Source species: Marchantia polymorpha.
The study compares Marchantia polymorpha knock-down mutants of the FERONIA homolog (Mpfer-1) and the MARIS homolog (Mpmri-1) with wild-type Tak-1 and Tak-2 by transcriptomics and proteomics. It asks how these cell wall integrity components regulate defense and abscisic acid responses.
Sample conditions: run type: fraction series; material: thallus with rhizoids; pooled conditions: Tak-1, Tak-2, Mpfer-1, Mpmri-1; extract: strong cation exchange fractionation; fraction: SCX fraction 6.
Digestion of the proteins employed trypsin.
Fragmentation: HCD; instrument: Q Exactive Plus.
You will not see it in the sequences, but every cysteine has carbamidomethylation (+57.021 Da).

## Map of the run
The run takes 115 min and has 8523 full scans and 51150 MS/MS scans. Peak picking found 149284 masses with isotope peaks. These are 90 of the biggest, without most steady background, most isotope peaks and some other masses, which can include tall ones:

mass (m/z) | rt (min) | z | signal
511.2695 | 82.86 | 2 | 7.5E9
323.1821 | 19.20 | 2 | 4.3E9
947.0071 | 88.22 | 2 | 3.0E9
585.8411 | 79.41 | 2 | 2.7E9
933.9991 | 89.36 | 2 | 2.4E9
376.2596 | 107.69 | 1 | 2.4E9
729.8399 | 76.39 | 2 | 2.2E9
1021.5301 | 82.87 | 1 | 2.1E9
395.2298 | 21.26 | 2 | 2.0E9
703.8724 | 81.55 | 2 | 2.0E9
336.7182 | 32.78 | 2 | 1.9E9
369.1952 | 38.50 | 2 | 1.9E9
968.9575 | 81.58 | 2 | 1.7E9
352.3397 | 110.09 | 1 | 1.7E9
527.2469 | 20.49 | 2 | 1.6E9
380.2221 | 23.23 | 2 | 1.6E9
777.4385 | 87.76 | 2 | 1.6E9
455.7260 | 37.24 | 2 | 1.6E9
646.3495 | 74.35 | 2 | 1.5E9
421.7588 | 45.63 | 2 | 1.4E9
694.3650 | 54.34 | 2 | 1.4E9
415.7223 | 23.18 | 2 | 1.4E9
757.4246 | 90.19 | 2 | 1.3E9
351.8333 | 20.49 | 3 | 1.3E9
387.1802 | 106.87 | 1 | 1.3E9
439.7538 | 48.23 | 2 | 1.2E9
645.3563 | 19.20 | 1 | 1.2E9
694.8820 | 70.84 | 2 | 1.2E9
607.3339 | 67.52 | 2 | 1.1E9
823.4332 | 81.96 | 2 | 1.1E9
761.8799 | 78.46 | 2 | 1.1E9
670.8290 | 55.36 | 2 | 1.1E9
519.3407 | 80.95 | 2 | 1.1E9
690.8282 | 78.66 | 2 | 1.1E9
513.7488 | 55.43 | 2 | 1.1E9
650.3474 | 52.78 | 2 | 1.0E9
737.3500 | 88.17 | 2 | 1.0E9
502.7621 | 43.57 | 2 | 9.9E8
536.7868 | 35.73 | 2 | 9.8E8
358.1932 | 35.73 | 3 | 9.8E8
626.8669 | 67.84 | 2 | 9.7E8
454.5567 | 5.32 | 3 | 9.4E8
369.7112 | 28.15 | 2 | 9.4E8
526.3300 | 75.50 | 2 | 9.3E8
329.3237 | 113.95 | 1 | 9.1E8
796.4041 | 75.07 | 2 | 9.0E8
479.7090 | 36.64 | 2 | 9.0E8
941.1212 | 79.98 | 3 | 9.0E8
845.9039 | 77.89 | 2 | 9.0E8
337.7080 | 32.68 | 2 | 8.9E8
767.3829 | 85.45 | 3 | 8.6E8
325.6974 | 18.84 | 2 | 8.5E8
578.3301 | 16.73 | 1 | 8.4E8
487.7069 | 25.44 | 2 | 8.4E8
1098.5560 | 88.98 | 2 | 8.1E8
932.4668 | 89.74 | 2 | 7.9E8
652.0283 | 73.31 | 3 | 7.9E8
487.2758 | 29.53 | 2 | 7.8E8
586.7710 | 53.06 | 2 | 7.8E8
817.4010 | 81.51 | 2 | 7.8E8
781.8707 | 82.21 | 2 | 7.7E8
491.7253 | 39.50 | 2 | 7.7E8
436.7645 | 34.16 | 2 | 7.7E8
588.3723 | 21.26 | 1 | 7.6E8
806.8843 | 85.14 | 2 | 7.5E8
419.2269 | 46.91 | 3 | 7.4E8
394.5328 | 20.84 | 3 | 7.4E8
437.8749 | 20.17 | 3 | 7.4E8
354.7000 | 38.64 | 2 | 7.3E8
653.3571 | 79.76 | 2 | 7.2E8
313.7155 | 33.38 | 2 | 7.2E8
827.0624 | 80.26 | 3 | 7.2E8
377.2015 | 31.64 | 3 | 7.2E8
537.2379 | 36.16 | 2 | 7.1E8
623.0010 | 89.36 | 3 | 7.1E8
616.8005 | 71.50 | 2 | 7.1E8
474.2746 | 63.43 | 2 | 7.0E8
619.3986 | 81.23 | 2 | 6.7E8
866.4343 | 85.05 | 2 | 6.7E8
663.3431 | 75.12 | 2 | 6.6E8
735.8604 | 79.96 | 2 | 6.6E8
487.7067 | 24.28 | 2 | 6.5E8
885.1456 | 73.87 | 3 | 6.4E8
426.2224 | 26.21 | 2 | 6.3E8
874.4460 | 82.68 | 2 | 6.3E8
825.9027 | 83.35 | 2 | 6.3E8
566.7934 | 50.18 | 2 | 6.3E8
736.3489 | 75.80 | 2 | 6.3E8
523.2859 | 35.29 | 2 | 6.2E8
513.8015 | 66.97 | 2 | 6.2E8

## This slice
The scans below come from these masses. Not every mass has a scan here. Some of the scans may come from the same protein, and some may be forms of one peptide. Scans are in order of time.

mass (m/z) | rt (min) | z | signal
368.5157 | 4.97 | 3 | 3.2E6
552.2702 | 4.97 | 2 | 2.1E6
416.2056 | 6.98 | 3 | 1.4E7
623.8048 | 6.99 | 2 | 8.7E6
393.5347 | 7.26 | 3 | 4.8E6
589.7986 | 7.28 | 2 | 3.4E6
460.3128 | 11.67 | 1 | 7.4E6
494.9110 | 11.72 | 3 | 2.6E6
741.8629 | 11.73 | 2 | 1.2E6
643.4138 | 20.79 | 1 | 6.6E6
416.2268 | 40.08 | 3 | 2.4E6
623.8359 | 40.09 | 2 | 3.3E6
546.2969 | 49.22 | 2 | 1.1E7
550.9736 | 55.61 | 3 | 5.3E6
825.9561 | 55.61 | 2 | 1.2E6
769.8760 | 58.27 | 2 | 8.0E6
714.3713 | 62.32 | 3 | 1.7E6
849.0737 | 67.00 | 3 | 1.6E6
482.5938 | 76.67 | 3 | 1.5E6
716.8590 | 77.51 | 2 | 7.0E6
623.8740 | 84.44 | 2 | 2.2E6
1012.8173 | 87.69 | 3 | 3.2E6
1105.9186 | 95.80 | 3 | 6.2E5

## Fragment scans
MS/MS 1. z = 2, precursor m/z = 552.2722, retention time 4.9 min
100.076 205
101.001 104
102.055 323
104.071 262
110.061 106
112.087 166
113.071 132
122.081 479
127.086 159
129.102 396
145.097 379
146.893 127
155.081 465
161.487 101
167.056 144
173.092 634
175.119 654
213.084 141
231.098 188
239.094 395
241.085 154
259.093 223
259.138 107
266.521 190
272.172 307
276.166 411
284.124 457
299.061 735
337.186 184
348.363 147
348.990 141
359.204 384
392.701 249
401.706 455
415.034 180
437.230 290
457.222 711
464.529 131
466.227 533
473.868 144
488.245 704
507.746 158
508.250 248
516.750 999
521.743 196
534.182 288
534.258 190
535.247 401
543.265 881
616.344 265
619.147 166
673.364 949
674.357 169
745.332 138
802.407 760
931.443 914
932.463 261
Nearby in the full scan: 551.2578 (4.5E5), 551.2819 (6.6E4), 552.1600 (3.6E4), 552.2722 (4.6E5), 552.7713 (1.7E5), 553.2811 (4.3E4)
ID: ATEEGKESPR
Match probability: 99%
From: QLQ domain-containing protein (Mp_6g01160, A0AAF6BMA9)
Peaks accounted for: y9^2 516.750, y6 673.364, y8 931.443, prec-18^2 543.265, y7 802.407, y8-18^2 457.222, y4 488.245, y1 175.119, b2 173.092, y8^2 466.227, b2-18 155.081, b3-18 284.124, y7^2 401.706, y3 359.204, a2 145.097, Imm-E 102.055, y2 272.172, y5 616.344, y7-18^2 392.701, internal EE 259.093, internal TE 231.098, y6^2 337.186, Imm-R-17 112.087, y9-18^2 507.746, b7 745.332

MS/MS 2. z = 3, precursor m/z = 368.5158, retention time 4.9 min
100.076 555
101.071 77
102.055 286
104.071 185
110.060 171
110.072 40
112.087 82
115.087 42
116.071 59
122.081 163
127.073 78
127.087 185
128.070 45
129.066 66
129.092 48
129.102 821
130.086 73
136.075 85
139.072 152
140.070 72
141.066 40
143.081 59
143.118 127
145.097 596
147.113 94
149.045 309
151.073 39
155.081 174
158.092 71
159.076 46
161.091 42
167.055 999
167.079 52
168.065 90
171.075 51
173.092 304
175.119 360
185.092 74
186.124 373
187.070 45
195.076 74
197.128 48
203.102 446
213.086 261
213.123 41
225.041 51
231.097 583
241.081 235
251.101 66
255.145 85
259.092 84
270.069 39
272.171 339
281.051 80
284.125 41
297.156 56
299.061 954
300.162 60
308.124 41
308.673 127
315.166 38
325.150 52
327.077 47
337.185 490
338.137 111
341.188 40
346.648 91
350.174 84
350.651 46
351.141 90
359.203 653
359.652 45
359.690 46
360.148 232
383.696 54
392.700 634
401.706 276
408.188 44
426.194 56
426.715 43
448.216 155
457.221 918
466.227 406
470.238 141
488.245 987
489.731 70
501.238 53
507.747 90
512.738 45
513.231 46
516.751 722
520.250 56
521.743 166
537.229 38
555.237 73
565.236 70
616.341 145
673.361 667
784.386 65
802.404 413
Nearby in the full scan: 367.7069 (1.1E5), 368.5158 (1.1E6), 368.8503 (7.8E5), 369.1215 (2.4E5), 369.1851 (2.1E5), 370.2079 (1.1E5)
The same neutral mass as scan 1, in a different charge state and at about the same time. Shared peaks include that scan's y4, y5, y6, y6^2, y7, y7^2, y8^2 and y9^2.
ID: ATEEGKESPR
Match probability: 99%
From: QLQ domain-containing protein (Mp_6g01160, A0AAF6BMA9)
Peaks accounted for: y4 488.245, y8-18^2 457.221, y9^2 516.751, y6 673.361, y3 359.203, y7-18^2 392.700, a2 145.097, internal TE 231.097, y6^2 337.185, internal TE-28 203.102, y7 802.404, y8^2 466.227, internal GK 186.124, y1 175.119, y2 272.171, b2 173.092, Imm-E 102.055, y7^2 401.706, internal TE-18 213.086, internal EE-18 241.081, b2-18 155.081, y5 616.341, y4-18 470.238, y5^2 308.673, y9-18^2 507.747, y2-17 255.145, internal EE 259.092, Imm-R-17 112.087, internal SP 185.092, y1-17 158.092, y7-18 784.386, y5-17^2 300.162, internal EGK-18 297.156, internal EG-28 159.076, internal EG 187.070, b3-18 284.125, internal EGK 315.166

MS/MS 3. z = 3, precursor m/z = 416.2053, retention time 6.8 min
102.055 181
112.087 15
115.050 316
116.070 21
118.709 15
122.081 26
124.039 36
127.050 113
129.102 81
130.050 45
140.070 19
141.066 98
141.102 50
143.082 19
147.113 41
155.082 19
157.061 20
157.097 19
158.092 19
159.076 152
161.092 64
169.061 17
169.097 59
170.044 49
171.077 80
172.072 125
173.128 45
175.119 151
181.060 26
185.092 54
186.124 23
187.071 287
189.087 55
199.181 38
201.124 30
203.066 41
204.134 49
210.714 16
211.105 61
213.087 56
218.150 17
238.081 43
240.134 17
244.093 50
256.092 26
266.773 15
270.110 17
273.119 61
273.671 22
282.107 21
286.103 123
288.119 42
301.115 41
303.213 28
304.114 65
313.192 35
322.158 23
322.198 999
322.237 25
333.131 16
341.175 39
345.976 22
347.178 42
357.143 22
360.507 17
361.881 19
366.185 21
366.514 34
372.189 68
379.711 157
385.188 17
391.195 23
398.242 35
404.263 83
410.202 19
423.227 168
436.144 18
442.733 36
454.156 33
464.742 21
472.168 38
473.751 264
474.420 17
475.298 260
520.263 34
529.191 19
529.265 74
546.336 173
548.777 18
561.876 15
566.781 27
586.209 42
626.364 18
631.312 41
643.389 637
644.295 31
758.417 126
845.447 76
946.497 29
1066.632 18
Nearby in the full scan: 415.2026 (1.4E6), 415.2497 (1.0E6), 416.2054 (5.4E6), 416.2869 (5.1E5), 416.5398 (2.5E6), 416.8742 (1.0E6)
ID: GGGETSDPAATKR
Match probability: 99%
From: Uncharacterized protein (Mp_1g02450, A0AAF6AKQ7)
Peaks accounted for: y6^2 322.198, y6 643.389, b2 115.050, internal GE 187.071, y9^2 473.751, y4 475.298, Imm-E 102.055, y5 546.336, y8^2 423.227, y7^2 379.711, internal GE-28 159.076, y1 175.119, y7 758.417, b3 172.072, internal TSD-18 286.103, y3 404.263, internal TS-18 171.077, y8 845.447, y10-18^2 529.265, internal TSD 304.114, internal TS-28 161.092, a4 273.119, internal PA 169.097, internal DP 213.087, internal TS 189.087, internal DP-28 185.092, internal PA-28 141.102, internal GGE 244.093, b7-18 586.209, internal GET 288.119, b4 301.115, internal SD 203.066, y6-18^2 313.192, y9 946.497, y2 303.213, y11^2 566.781, y5^2 273.671, y9-18^2 464.742, internal AA 143.082, prec-18^3 410.202, y1-17 158.092, y6-17 626.364, internal GET-18 270.110, internal GE-18 169.061, internal PAA 240.134, Imm-R-17 112.087

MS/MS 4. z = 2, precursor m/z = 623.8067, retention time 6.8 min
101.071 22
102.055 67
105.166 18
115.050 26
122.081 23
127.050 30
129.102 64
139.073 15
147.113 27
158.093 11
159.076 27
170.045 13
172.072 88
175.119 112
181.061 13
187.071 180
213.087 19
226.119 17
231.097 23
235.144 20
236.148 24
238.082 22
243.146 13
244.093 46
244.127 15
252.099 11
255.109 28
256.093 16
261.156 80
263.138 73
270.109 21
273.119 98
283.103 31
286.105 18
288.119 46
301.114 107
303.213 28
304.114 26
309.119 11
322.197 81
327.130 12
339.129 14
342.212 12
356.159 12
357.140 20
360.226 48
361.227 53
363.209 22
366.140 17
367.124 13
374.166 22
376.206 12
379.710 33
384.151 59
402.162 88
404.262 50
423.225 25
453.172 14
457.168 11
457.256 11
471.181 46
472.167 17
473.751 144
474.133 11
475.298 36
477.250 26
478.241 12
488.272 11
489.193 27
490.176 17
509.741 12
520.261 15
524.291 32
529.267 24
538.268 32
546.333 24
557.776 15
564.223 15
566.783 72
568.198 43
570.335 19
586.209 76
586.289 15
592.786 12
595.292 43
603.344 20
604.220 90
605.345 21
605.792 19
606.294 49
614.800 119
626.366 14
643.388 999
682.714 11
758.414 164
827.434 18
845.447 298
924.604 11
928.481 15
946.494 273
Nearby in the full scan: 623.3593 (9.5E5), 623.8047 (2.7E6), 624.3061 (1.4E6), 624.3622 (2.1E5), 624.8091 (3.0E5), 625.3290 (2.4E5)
Same neutral mass as scan 3, in a different charge state and at about the same time. The peaks in common include that scan's y6^2, y7, y7^2, y8, y8^2, y9, y9^2 and y11^2.
ID: GGGETSDPAATKR
Match probability: 99%
From: Uncharacterized protein (Mp_1g02450, A0AAF6AKQ7)
Peaks accounted for: y6 643.388, y8 845.447, y9 946.494, internal GE 187.071, y7 758.414, y9^2 473.751, prec-18^2 614.800, y1 175.119, b4 301.114, a4 273.119, b7 604.220, b5 402.162, b3 172.072, y6^2 322.197, b7-18 586.209, y11^2 566.783, Imm-E 102.055, b5-18 384.151, y3 404.262, internal GGE 244.093, internal GET 288.119, b6-18 471.181, y12^2 595.292, y4 475.298, y7^2 379.710, y10^2 538.268, b4-18 283.103, y2 303.213, internal GE-28 159.076, b6 489.193, b2 115.050, internal TSD 304.114, y8^2 423.225, y10-18^2 529.267, y5 546.333, internal ET 231.097, a5 374.166, internal GET-18 270.109, internal DP 213.087, y8-18 827.434, internal TSD-18 286.105, internal AAT-18 226.119, y9-18 928.481, y12-18^2 586.289, internal AAT 244.127, y11-18^2 557.776, y6-17 626.366, y1-17 158.093

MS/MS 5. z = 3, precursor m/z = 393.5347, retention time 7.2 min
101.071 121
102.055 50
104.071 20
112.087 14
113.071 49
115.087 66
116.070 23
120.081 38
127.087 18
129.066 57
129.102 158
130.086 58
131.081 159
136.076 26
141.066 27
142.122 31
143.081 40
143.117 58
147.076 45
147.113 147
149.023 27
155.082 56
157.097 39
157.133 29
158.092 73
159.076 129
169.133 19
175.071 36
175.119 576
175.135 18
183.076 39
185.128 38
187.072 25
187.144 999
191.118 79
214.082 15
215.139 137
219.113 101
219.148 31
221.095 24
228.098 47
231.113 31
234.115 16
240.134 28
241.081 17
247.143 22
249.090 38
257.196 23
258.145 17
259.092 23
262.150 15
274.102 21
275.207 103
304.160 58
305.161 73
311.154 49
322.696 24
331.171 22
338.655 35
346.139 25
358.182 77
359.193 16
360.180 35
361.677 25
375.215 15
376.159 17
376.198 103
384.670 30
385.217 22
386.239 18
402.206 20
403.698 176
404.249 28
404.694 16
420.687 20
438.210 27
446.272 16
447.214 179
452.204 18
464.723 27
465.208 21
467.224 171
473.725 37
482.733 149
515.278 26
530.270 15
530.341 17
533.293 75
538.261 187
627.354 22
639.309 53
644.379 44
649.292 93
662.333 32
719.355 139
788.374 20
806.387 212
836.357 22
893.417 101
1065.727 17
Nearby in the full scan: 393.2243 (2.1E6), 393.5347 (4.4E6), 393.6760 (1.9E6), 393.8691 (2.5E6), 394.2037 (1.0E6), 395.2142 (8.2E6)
ID: TLASSGEEEKK
Match probability: 99%
From: QLQ domain-containing protein (Mp_6g01160, A0AAF6BMA9)
Peaks accounted for: a2 187.144, y7 806.387, y8^2 447.214, y7^2 403.698, internal AS-28 131.081, y1-18 129.102, y9^2 482.733, y1 147.113, y6 719.355, b2 215.139, internal AS 159.076, y2 275.207, y8 893.417, y4 533.293, y1-17 130.086, Imm-E 102.055, internal SS-28 147.076, internal LA 185.128, y9-18^2 473.725, internal SS 175.071, y6^2 360.180, y5 662.333, internal LA-28 157.133, y3 404.249, y8-18^2 438.210, internal AS-18 141.066, y4-18 515.278, internal GE 187.072, y2-18 257.196, internal EE 259.092, internal SGE 274.102, y7-18 788.374, y3-18 386.239, internal EE-18 241.081, y4-18^2 258.145, internal LASS 359.193, y10-18^2 530.270

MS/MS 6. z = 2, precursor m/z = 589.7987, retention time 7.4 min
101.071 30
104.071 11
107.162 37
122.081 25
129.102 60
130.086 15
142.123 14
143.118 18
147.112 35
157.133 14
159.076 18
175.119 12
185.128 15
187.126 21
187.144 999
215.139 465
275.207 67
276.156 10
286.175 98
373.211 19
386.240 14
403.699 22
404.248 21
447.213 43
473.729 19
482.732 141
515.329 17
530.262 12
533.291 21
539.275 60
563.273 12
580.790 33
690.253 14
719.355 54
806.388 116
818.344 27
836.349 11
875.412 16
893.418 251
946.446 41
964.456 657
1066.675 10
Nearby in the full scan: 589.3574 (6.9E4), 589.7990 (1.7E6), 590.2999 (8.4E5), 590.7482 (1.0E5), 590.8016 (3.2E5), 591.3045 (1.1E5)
The same neutral mass as scan 5, at another charge and at about the same time. Shared peaks include scan 5's y3, y4, y6, y7, y7^2, y8, y8^2 and y9^2.
ID: TLASSGEEEKK
Match probability: 99%
From: QLQ domain-containing protein (Mp_6g01160, A0AAF6BMA9)
Peaks accounted for: a2 187.144, y9 964.456, b2 215.139, y8 893.418, y9^2 482.732, y7 806.388, b3 286.175, y2 275.207, y1-18 129.102, y10^2 539.275, y6 719.355, y8^2 447.213, y9-18 946.446, y1 147.112, prec-18^2 580.790, y7^2 403.699, y3 404.248, y4 533.291, y9-18^2 473.729, b4 373.211, internal AS 159.076, y8-18 875.412, y1-17 130.086, internal LA 185.128, y3-18 386.240, internal LA-28 157.133

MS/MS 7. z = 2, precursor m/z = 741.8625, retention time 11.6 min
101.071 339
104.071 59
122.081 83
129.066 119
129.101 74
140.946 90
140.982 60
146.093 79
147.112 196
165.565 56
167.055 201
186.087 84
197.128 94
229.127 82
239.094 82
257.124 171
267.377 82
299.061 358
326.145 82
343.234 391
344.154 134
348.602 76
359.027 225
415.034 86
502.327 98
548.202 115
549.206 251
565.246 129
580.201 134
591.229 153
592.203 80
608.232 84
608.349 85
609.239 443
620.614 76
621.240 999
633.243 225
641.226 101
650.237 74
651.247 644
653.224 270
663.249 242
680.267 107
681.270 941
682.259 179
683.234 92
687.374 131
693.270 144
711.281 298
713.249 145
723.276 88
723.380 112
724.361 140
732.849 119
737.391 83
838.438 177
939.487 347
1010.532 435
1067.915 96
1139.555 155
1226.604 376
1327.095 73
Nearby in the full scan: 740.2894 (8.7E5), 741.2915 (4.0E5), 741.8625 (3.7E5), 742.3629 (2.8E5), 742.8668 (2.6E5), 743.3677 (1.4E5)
ID: AGQSEATTEQHPVK
Match probability: 99%
From: QLQ domain-containing protein (Mp_6g01160, A0AAF6BMA9)
Peaks accounted for: y9 1010.532, y3 343.234, y11 1226.604, y8 939.487, a2 101.071, y1 147.112, y7 838.438, b3 257.124, y10 1139.555, b4 344.154, b2 129.066, prec-18^2 732.849, y5 608.349, y6 737.391, b4-18 326.145, a3 229.127, y1-18 129.101

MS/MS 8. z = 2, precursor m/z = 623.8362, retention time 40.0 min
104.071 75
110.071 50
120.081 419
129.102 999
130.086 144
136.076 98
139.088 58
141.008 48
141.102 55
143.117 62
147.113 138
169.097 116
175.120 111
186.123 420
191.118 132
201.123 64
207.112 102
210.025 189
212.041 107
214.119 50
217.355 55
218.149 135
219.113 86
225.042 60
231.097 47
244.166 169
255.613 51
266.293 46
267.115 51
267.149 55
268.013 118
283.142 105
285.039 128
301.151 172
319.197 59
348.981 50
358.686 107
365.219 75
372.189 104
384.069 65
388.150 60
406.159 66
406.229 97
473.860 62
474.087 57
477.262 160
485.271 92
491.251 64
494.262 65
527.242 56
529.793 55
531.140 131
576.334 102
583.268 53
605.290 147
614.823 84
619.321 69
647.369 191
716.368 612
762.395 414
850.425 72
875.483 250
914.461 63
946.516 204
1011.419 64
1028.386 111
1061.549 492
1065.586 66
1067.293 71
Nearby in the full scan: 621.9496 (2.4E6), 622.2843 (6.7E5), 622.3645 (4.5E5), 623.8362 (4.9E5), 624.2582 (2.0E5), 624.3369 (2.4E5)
ID: GKDALDAVASTAK
Match probability: 99%
From: QLQ domain-containing protein (Mp_6g01160, A0AAF6BMA9)
Peaks accounted for: y1-18 129.102, y11 1061.549, b2 186.123, y8 762.395, y9 875.483, y10 946.516, y7 647.369, b3 301.151, y5 477.262, y1-17 130.086, y1 147.113, y2 218.149, b2-17 169.097, b3-18 283.142, b4 372.189, y6 576.334, y4 406.229, b5 485.271, prec-18^2 614.823, y2-17 201.123, y3 319.197, b6-17 583.268

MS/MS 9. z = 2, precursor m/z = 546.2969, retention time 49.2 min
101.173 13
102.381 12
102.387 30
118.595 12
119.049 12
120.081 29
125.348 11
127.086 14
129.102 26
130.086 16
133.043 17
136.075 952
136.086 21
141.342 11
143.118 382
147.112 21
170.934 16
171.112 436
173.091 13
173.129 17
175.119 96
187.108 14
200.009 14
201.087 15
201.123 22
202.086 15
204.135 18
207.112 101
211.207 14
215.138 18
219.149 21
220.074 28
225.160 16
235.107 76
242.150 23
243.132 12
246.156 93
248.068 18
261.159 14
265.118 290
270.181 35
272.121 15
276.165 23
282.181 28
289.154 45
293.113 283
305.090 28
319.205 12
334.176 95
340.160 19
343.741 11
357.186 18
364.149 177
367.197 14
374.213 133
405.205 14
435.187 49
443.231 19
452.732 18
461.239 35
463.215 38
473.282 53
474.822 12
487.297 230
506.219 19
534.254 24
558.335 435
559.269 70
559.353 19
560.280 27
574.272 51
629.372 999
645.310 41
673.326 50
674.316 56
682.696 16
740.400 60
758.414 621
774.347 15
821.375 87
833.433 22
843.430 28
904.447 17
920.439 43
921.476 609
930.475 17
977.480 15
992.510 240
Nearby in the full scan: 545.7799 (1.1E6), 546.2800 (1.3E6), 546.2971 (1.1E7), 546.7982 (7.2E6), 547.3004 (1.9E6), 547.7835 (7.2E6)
ID: VAYEAALQAR
Match probability: 99%
From: QLQ domain-containing protein (Mp_6g01160, A0AAF6BMA9)
Peaks accounted for: y6 629.372, Imm-Y 136.075, y7 758.414, y8 921.476, b2 171.112, y5 558.335, a2 143.118, internal YE-28 265.118, internal YE 293.113, y9 992.510, y4 487.297, internal AYE 364.149, y3 374.213, internal AY-28 207.112, y1 175.119, b3 334.176, y2 246.156, internal AY 235.107, y7-18 740.400, internal AYEA 435.187, b4 463.215, y8^2 461.239, b5 534.254, internal LQ 242.150, y3-17 357.186, y8-17^2 452.732, y8-17 904.447, internal EA 201.087, internal EAA 272.121, internal EA-28 173.091

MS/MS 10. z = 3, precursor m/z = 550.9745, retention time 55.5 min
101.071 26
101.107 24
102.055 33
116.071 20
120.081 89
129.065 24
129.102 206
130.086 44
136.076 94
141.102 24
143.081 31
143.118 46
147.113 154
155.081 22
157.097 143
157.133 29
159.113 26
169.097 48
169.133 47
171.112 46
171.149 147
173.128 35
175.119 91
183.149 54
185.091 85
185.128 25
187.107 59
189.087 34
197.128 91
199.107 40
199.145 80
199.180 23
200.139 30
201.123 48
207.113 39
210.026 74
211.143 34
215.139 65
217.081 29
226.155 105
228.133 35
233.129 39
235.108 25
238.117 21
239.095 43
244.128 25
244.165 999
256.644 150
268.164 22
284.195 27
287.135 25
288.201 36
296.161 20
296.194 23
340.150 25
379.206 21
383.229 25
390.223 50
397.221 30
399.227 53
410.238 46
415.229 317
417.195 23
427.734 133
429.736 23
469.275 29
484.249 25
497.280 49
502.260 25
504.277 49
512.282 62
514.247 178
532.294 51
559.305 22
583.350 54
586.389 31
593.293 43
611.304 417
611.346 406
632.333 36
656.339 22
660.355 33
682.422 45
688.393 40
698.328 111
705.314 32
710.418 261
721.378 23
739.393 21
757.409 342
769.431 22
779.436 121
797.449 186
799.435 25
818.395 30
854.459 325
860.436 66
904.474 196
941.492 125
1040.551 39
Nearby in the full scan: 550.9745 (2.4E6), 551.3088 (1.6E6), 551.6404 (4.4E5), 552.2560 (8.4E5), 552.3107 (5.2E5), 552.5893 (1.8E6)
ID: KGSAAPVVSPPTSLDPK
Match probability: 99%
From: QLQ domain-containing protein (Mp_6g01160, A0AAF6BMA9)
Peaks accounted for: y2 244.165, internal PPTSLD 611.304, b7 611.346, y7 757.409, y8 854.459, b5 415.229, b8 710.418, y1-18 129.102, b9 797.449, internal PTSLD 514.247, y1 147.113, b6^2 256.644, internal VV-28 171.149, internal SP-28 157.097, y8^2 427.734, y9 941.492, b9-18 779.436, y2-18 226.155, internal PV 197.128, internal SP 185.091, internal VV 199.145, b6 512.282, internal VS 187.107, b9^2 399.227, b9-18^2 390.223, b2-17 169.097, internal SL 201.123, internal PV-28 169.133, internal PT-28 171.112, a8 682.422, y1-17 130.086, internal PT 199.107, y10 1040.551, internal SL-28 173.128, internal TS 189.087, y6 660.355, internal AA 143.081, b5-18 397.221, internal VS-28 159.113, internal PVVS 383.229, internal GSAA 287.135, a1 101.107, internal PVV 296.194, internal TSLD 417.195, y5 559.305, internal APV 268.164, y7-18 739.393, y7^2 379.206, internal PPT 296.161

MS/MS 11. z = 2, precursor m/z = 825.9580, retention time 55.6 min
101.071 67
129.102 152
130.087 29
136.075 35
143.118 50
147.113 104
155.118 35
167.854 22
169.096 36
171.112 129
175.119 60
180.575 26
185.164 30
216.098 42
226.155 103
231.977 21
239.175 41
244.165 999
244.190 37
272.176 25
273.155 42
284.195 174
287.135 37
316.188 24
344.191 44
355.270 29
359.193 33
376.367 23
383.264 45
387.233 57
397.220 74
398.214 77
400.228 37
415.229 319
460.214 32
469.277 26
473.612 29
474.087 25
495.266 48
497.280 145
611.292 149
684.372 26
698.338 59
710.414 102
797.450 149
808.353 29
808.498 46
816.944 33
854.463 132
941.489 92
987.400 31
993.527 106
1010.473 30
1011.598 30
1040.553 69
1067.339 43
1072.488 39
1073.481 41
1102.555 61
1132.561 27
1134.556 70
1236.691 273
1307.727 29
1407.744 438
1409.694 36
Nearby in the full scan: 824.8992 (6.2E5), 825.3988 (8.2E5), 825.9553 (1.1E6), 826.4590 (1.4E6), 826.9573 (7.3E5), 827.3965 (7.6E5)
Same neutral mass as scan 10, in a different charge state and at about the same time. Recurring here: scan 10's b5, b8, b9, y1, y2, y8, y9 and y10.
ID: KGSAAPVVSPPTSLDPK
Match probability: 99%
From: QLQ domain-containing protein (Mp_6g01160, A0AAF6BMA9)
Peaks accounted for: y2 244.165, b15 1407.744, b5 415.229, y12 1236.691, y1-18 129.102, b9 797.450, y8 854.463, y1 147.113, y2-18 226.155, b8 710.414, y9 941.489, b5-18 397.220, y10 1040.553, a5 387.233, b4 344.191, internal GSA 216.098, b3 273.155, internal GSAA 287.135, b2-17 169.096, y3 359.193, prec-18^2 816.944, y1-17 130.087, y13 1307.727

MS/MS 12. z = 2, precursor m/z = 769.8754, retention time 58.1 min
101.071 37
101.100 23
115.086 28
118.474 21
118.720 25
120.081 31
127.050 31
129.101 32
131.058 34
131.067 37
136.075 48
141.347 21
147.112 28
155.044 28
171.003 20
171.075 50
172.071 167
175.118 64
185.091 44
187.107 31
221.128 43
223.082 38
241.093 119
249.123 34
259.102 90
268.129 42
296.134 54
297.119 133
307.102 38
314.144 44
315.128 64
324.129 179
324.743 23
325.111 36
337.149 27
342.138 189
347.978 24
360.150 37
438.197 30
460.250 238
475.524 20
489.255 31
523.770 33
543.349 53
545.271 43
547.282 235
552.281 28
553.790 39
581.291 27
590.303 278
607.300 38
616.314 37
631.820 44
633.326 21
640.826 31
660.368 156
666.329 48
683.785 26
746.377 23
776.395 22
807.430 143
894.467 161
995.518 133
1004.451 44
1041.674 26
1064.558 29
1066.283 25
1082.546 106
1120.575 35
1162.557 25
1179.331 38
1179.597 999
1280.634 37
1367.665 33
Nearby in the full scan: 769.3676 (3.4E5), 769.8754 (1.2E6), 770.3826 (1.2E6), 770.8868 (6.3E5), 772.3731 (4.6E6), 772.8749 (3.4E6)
ID: GNSTPSTSFLSPSTR
Match probability: 99%
From: QLQ domain-containing protein (Mp_6g01160, A0AAF6BMA9)
Peaks accounted for: y11 1179.597, y11^2 590.303, y4 460.250, y5 547.282, b4-18 342.138, b2 172.071, y8 894.467, y6 660.368, y7 807.430, y9 995.518, b3-18 241.093, y10 1082.546, b3 259.102, y1 175.118, internal PS 185.091, y12-18^2 631.820, b4 360.150, y12 1280.634, y13 1367.665, y12^2 640.826, y9-18^2 489.255, Imm-F 120.081, b2-17 155.044, y11-18^2 581.291, internal PSTSFL 633.326

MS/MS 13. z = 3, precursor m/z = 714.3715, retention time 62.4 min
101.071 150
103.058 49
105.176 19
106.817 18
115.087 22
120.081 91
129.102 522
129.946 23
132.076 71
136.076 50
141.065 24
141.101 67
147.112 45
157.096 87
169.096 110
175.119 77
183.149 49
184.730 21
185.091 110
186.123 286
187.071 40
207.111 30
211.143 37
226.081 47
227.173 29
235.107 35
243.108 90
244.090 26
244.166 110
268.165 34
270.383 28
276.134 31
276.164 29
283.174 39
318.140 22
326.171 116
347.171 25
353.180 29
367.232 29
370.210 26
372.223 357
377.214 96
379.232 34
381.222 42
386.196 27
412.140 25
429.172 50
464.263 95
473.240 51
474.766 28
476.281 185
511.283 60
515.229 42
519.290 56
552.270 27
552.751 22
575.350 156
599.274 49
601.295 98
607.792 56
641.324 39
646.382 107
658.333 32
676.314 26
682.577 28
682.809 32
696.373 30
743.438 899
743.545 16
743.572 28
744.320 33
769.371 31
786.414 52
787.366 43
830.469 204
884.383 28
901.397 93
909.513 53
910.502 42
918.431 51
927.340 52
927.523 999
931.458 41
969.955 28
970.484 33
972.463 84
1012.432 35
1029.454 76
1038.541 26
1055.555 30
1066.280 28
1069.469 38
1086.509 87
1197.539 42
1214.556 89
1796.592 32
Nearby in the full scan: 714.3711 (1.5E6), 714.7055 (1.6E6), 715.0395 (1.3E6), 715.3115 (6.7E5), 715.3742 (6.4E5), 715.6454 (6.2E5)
ID: GKPLDFQGENQPSPAVVTTR
Match probability: 99%
From: QLQ domain-containing protein (Mp_6g01160, A0AAF6BMA9)
Peaks accounted for: y9 927.523, y7 743.438, y7^2 372.223, b2 186.123, y8 830.469, y4 476.281, y5 575.350, Imm-Q 101.071, internal PLD 326.171, b2-17 169.096, internal PS 185.091, y6 646.382, internal PLDFQ 601.295, y3 377.214, y9^2 464.263, Imm-F 120.081, internal NQ 243.108, b11 1214.556, b10 1086.509, internal PS-28 157.096, b9 972.463, y1 175.119, b5 511.283, b11^2 607.792, y10-18^2 519.290, y9-18 909.513, b7 786.414, internal PLDF 473.240, internal QGEN 429.172, b11-17^2 599.274, internal PL-28 183.149, internal EN-18 226.081, b11-17 1197.539, y9-17 910.502, internal GE 187.071, b3 283.174, b6-17 641.324, internal PL 211.143, b4-17 379.232, internal PAV 268.165, internal FQ 276.134, internal PSPA 353.180, internal PAVV 367.232, y2 276.164, y10-17 1038.541, internal EN 244.090

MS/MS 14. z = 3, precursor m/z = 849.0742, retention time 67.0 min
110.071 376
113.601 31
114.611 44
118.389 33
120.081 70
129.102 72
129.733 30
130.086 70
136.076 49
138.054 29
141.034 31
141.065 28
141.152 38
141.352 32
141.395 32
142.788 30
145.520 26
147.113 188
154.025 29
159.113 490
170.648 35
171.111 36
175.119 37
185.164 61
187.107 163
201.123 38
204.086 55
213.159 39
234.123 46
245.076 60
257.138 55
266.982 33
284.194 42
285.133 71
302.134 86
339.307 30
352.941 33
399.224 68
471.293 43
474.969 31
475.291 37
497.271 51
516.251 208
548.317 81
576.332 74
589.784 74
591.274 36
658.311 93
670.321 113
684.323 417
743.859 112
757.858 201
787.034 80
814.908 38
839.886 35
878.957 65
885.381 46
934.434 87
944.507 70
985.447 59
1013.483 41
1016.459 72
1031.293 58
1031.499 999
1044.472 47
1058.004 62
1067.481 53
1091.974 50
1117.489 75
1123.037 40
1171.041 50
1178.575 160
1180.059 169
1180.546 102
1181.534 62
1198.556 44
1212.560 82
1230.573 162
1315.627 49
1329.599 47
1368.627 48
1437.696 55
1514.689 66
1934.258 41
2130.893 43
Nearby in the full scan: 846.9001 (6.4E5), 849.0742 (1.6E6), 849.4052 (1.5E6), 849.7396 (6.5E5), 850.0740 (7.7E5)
ID: SVDEDENKVTIHFPGEGDTQTVK
Match probability: 99%
From: QLQ domain-containing protein (Mp_6g01160, A0AAF6BMA9)
Peaks accounted for: y10 1031.499, a2 159.113, b12^2 684.323, Imm-H 110.071, y10^2 516.251, b13^2 757.858, y1 147.113, y21^2 1180.059, b2 187.107, b11 1230.573, y11 1178.575, y12^2 658.311, y9 934.434, b3 302.134, b11-18 1212.560, y21^3 787.034, b10 1117.489, y11^2 589.784, y5 576.332, y1-18 129.102, b9 1016.459, internal HF 285.133, y1-17 130.086, Imm-F 120.081, b13 1514.689, y16^2 878.957, y19^2 1058.004, internal DE 245.076, b18^2 985.447, internal HF-28 257.138, y21-18^2 1171.041, y12 1315.627, y10-18 1013.483, internal VT 201.123, y15^2 814.908, y4 475.291

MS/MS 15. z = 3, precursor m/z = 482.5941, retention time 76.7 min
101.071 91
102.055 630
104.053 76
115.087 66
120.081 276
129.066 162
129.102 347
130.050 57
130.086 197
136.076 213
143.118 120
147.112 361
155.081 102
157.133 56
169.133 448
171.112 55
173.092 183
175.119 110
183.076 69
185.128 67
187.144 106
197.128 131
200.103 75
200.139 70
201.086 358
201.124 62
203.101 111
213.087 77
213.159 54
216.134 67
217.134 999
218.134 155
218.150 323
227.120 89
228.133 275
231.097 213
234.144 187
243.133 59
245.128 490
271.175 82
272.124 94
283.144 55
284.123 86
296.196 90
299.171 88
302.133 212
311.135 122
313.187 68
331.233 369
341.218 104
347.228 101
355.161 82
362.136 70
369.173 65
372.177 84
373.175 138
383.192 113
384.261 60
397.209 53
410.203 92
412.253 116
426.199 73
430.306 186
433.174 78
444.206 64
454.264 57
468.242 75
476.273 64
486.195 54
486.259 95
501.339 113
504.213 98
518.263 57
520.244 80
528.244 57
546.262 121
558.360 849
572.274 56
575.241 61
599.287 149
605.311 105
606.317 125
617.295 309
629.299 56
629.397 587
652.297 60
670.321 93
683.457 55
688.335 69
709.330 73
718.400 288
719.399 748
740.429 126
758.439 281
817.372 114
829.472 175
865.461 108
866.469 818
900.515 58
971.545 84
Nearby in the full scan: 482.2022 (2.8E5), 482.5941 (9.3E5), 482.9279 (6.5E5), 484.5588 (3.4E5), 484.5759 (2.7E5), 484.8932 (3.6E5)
ID: LMTEAAAEAGAVLAK
Match probability: 99%
From: QLQ domain-containing protein (Mp_6g01160, A0AAF6BMA9)
Peaks accounted for: a2 217.134, y6 558.360, Imm-E 102.055, y7 629.397, b2 245.128, y3 331.233, y1 147.112, y1-18 129.102, y2 218.150, b6 617.295, y8 758.439, internal GAV 228.133, internal TEA 302.133, y1-17 130.086, y4 430.306, y9 829.472, b6-18 599.287, y8-18 740.429, b5 546.262, b8 817.372, y5 501.339, internal GAVL 341.218, internal EAA 272.124, b7-18 670.321, b2-18 227.120, internal AGAV 299.171, internal TEA-18 284.123, y11 971.545, y6-17^2 271.175, internal MTEA 433.174, Imm-M 104.053, internal AGA 200.103, y2-18 200.139, internal MTE 362.136, b7 688.335, y2-17 201.124, y10 900.515, a5 518.263, b5-18 528.244

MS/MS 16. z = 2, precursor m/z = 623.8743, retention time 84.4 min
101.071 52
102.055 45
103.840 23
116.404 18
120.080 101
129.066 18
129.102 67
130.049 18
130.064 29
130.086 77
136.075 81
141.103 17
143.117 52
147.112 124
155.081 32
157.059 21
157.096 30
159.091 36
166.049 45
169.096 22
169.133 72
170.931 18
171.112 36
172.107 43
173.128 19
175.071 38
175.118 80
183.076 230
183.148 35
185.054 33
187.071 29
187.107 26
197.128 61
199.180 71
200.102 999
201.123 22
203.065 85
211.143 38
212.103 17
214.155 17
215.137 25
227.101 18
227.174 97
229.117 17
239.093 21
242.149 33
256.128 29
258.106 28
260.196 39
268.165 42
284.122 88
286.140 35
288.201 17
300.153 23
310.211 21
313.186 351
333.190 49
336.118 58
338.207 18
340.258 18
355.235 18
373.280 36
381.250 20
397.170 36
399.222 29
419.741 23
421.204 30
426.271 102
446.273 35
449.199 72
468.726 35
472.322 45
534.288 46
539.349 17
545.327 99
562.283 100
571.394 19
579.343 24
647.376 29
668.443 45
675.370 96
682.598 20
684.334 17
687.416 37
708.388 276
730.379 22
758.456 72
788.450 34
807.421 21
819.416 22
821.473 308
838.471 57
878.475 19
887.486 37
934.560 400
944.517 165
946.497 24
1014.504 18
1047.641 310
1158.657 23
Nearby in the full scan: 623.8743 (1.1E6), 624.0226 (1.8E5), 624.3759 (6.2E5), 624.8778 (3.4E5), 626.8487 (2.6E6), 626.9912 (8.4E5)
ID: AQILIYGDLIK
Match probability: 99%
From: QLQ domain-containing protein (Mp_6g01160, A0AAF6BMA9)
Peaks accounted for: b2 200.102, y8 934.560, b3 313.186, y9 1047.641, y7 821.473, y6 708.388, b2-17 183.076, y1 147.112, b4 426.271, y5 545.327, internal IL 227.174, Imm-Y 136.075, y1-17 130.086, internal IYGD 449.199, internal IL-28 199.180, y1-18 129.102, internal YGD 336.118, Imm-Q 101.071, a2 172.107, y2 260.196, y3 373.280, internal GDL 286.140, internal QI 242.149, internal GDLI 399.222, y10-18^2 579.343, internal DL-28 201.123, internal ILI 340.258, internal QIL 355.235, b5 539.349, internal DL 229.117, internal QI-28 214.155

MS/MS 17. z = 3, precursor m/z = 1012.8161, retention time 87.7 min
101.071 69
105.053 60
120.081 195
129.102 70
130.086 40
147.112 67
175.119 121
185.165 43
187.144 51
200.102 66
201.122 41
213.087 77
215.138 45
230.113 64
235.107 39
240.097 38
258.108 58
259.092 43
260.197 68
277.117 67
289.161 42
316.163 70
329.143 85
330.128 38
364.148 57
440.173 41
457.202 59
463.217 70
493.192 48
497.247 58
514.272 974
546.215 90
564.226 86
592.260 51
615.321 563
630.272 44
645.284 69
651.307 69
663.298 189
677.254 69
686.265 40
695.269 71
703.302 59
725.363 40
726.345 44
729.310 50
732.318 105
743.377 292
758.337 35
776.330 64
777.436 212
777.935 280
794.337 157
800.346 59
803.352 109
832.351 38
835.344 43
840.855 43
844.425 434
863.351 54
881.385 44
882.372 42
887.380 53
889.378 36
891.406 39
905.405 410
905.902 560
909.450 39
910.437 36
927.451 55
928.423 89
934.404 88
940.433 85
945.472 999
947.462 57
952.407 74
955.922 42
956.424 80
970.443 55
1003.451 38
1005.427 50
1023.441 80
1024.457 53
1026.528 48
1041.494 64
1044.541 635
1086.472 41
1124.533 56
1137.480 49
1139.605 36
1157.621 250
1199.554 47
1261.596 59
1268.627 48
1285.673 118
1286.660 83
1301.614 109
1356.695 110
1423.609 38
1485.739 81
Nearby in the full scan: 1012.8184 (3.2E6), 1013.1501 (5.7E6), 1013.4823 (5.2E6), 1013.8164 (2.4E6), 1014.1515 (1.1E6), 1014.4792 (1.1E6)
ID: VSFEEAMSAANSAQQEAQLVTTQTPQNR
Match probability: 99%
From: QLQ domain-containing protein (Mp_6g01160, A0AAF6BMA9)
Peaks accounted for: y8 945.472, y4 514.272, y9 1044.541, y5 615.321, y7 844.425, y6 743.377, y10 1157.621, Imm-F 120.081, b6 663.298, b7 794.337, y1 175.119, y11 1285.673, b9-18 934.404, internal QEA 329.143, b10 1023.441, b9 952.407, b4 463.217, b3-18 316.163, Imm-Q 101.071, b6-18 645.284, internal FE 277.117, internal AQ 200.102, b7-18 776.330, internal TQ 230.113, internal AQQE 457.202, internal QE 258.108, y4-17 497.247, internal SFE 364.148, b8-18 863.351, b5 592.260, b10-18 1005.427, b11 1137.480, internal SFEE 493.192, y9-18 1026.528, y6-17 726.345, internal EE 259.092, y2 289.161, internal VT 201.122, y6-18 725.363, internal SF 235.107, internal QE-18 240.097, b14 1423.609, internal EEA 330.128, y10-18 1139.605

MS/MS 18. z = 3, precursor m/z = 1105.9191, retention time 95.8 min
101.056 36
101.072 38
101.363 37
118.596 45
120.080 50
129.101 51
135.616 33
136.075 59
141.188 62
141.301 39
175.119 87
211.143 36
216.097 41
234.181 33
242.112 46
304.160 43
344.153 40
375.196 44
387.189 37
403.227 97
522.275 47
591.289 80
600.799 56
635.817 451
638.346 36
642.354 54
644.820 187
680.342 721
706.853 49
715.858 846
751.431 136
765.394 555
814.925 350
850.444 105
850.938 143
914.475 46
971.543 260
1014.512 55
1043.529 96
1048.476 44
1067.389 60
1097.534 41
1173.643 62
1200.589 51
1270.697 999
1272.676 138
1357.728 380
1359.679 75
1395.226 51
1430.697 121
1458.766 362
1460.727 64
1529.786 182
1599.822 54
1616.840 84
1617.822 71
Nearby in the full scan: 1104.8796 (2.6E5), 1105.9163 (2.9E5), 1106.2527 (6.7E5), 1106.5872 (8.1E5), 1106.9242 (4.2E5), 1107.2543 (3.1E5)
ID: IPTPQTIYESSAAAVVASATSPTTPLASTVVER
Match probability: 98%
From: QLQ domain-containing protein (Mp_6g01160, A0AAF6BMA9)
Peaks accounted for: y12 1270.697, y13 1357.728, y14 1458.766, y9 971.543, b15 1529.786, b7 751.431, b14 1430.697, y3 403.227, b9 1043.529, y1 175.119, y16 1616.840, b13 1359.679, y11 1173.643, Imm-Y 136.075, y16-17 1599.822, b11-17 1200.589, y2 304.160, Imm-Q 101.072, b2 211.143, b6 638.346

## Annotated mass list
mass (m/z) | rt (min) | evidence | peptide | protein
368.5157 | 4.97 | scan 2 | ATEEGKESPR | QLQ domain-containing protein (A0AAF6BMA9)
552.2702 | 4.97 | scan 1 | ATEEGKESPR | QLQ domain-containing protein (A0AAF6BMA9)
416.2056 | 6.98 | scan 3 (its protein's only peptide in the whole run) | GGGETSDPAATKR | Uncharacterized protein (A0AAF6AKQ7) (rests on one peptide)
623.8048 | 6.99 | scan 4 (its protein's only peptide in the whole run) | GGGETSDPAATKR | Uncharacterized protein (A0AAF6AKQ7) (rests on one peptide)
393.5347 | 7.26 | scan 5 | TLASSGEEEKK | QLQ domain-containing protein (A0AAF6BMA9)
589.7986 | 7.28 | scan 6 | TLASSGEEEKK | QLQ domain-containing protein (A0AAF6BMA9)
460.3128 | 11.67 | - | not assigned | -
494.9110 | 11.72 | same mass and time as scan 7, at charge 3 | AGQSEATTEQHPVK | QLQ domain-containing protein (A0AAF6BMA9)
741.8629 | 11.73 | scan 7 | AGQSEATTEQHPVK | QLQ domain-containing protein (A0AAF6BMA9)
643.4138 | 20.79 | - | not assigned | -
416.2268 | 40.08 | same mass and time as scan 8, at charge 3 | GKDALDAVASTAK | QLQ domain-containing protein (A0AAF6BMA9)
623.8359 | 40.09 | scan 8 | GKDALDAVASTAK | QLQ domain-containing protein (A0AAF6BMA9)
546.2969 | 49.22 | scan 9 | VAYEAALQAR | QLQ domain-containing protein (A0AAF6BMA9)
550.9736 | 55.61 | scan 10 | KGSAAPVVSPPTSLDPK | QLQ domain-containing protein (A0AAF6BMA9)
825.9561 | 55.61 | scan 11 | KGSAAPVVSPPTSLDPK | QLQ domain-containing protein (A0AAF6BMA9)
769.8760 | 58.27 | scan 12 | GNSTPSTSFLSPSTR | QLQ domain-containing protein (A0AAF6BMA9)
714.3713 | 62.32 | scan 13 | GKPLDFQGENQPSPAVVTTR | QLQ domain-containing protein (A0AAF6BMA9)
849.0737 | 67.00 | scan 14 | SVDEDENKVTIHFPGEGDTQTVK | QLQ domain-containing protein (A0AAF6BMA9)
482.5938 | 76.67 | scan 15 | LMTEAAAEAGAVLAK | QLQ domain-containing protein (A0AAF6BMA9)
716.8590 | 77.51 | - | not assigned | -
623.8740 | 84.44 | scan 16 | AQILIYGDLIK | QLQ domain-containing protein (A0AAF6BMA9)
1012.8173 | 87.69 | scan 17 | VSFEEAMSAANSAQQEAQLVTTQTPQNR | QLQ domain-containing protein (A0AAF6BMA9)
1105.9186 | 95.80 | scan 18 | IPTPQTIYESSAAAVVASATSPTTPLASTVVER | QLQ domain-containing protein (A0AAF6BMA9)

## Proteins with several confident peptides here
- Scans 1, 2, 5, 6, 7, 8, 9, 10, 11, 12, 13, 14, 15, 16, 17 and 18: 13 peptides of QLQ domain-containing protein (Mp_6g01160, A0AAF6BMA9). These scans cover residues 201-211, 340-389, 411-438, 469-478, 544-584, 604-617, 634-646, 806-828, 889-898 and 903-922 of its 1051 residues.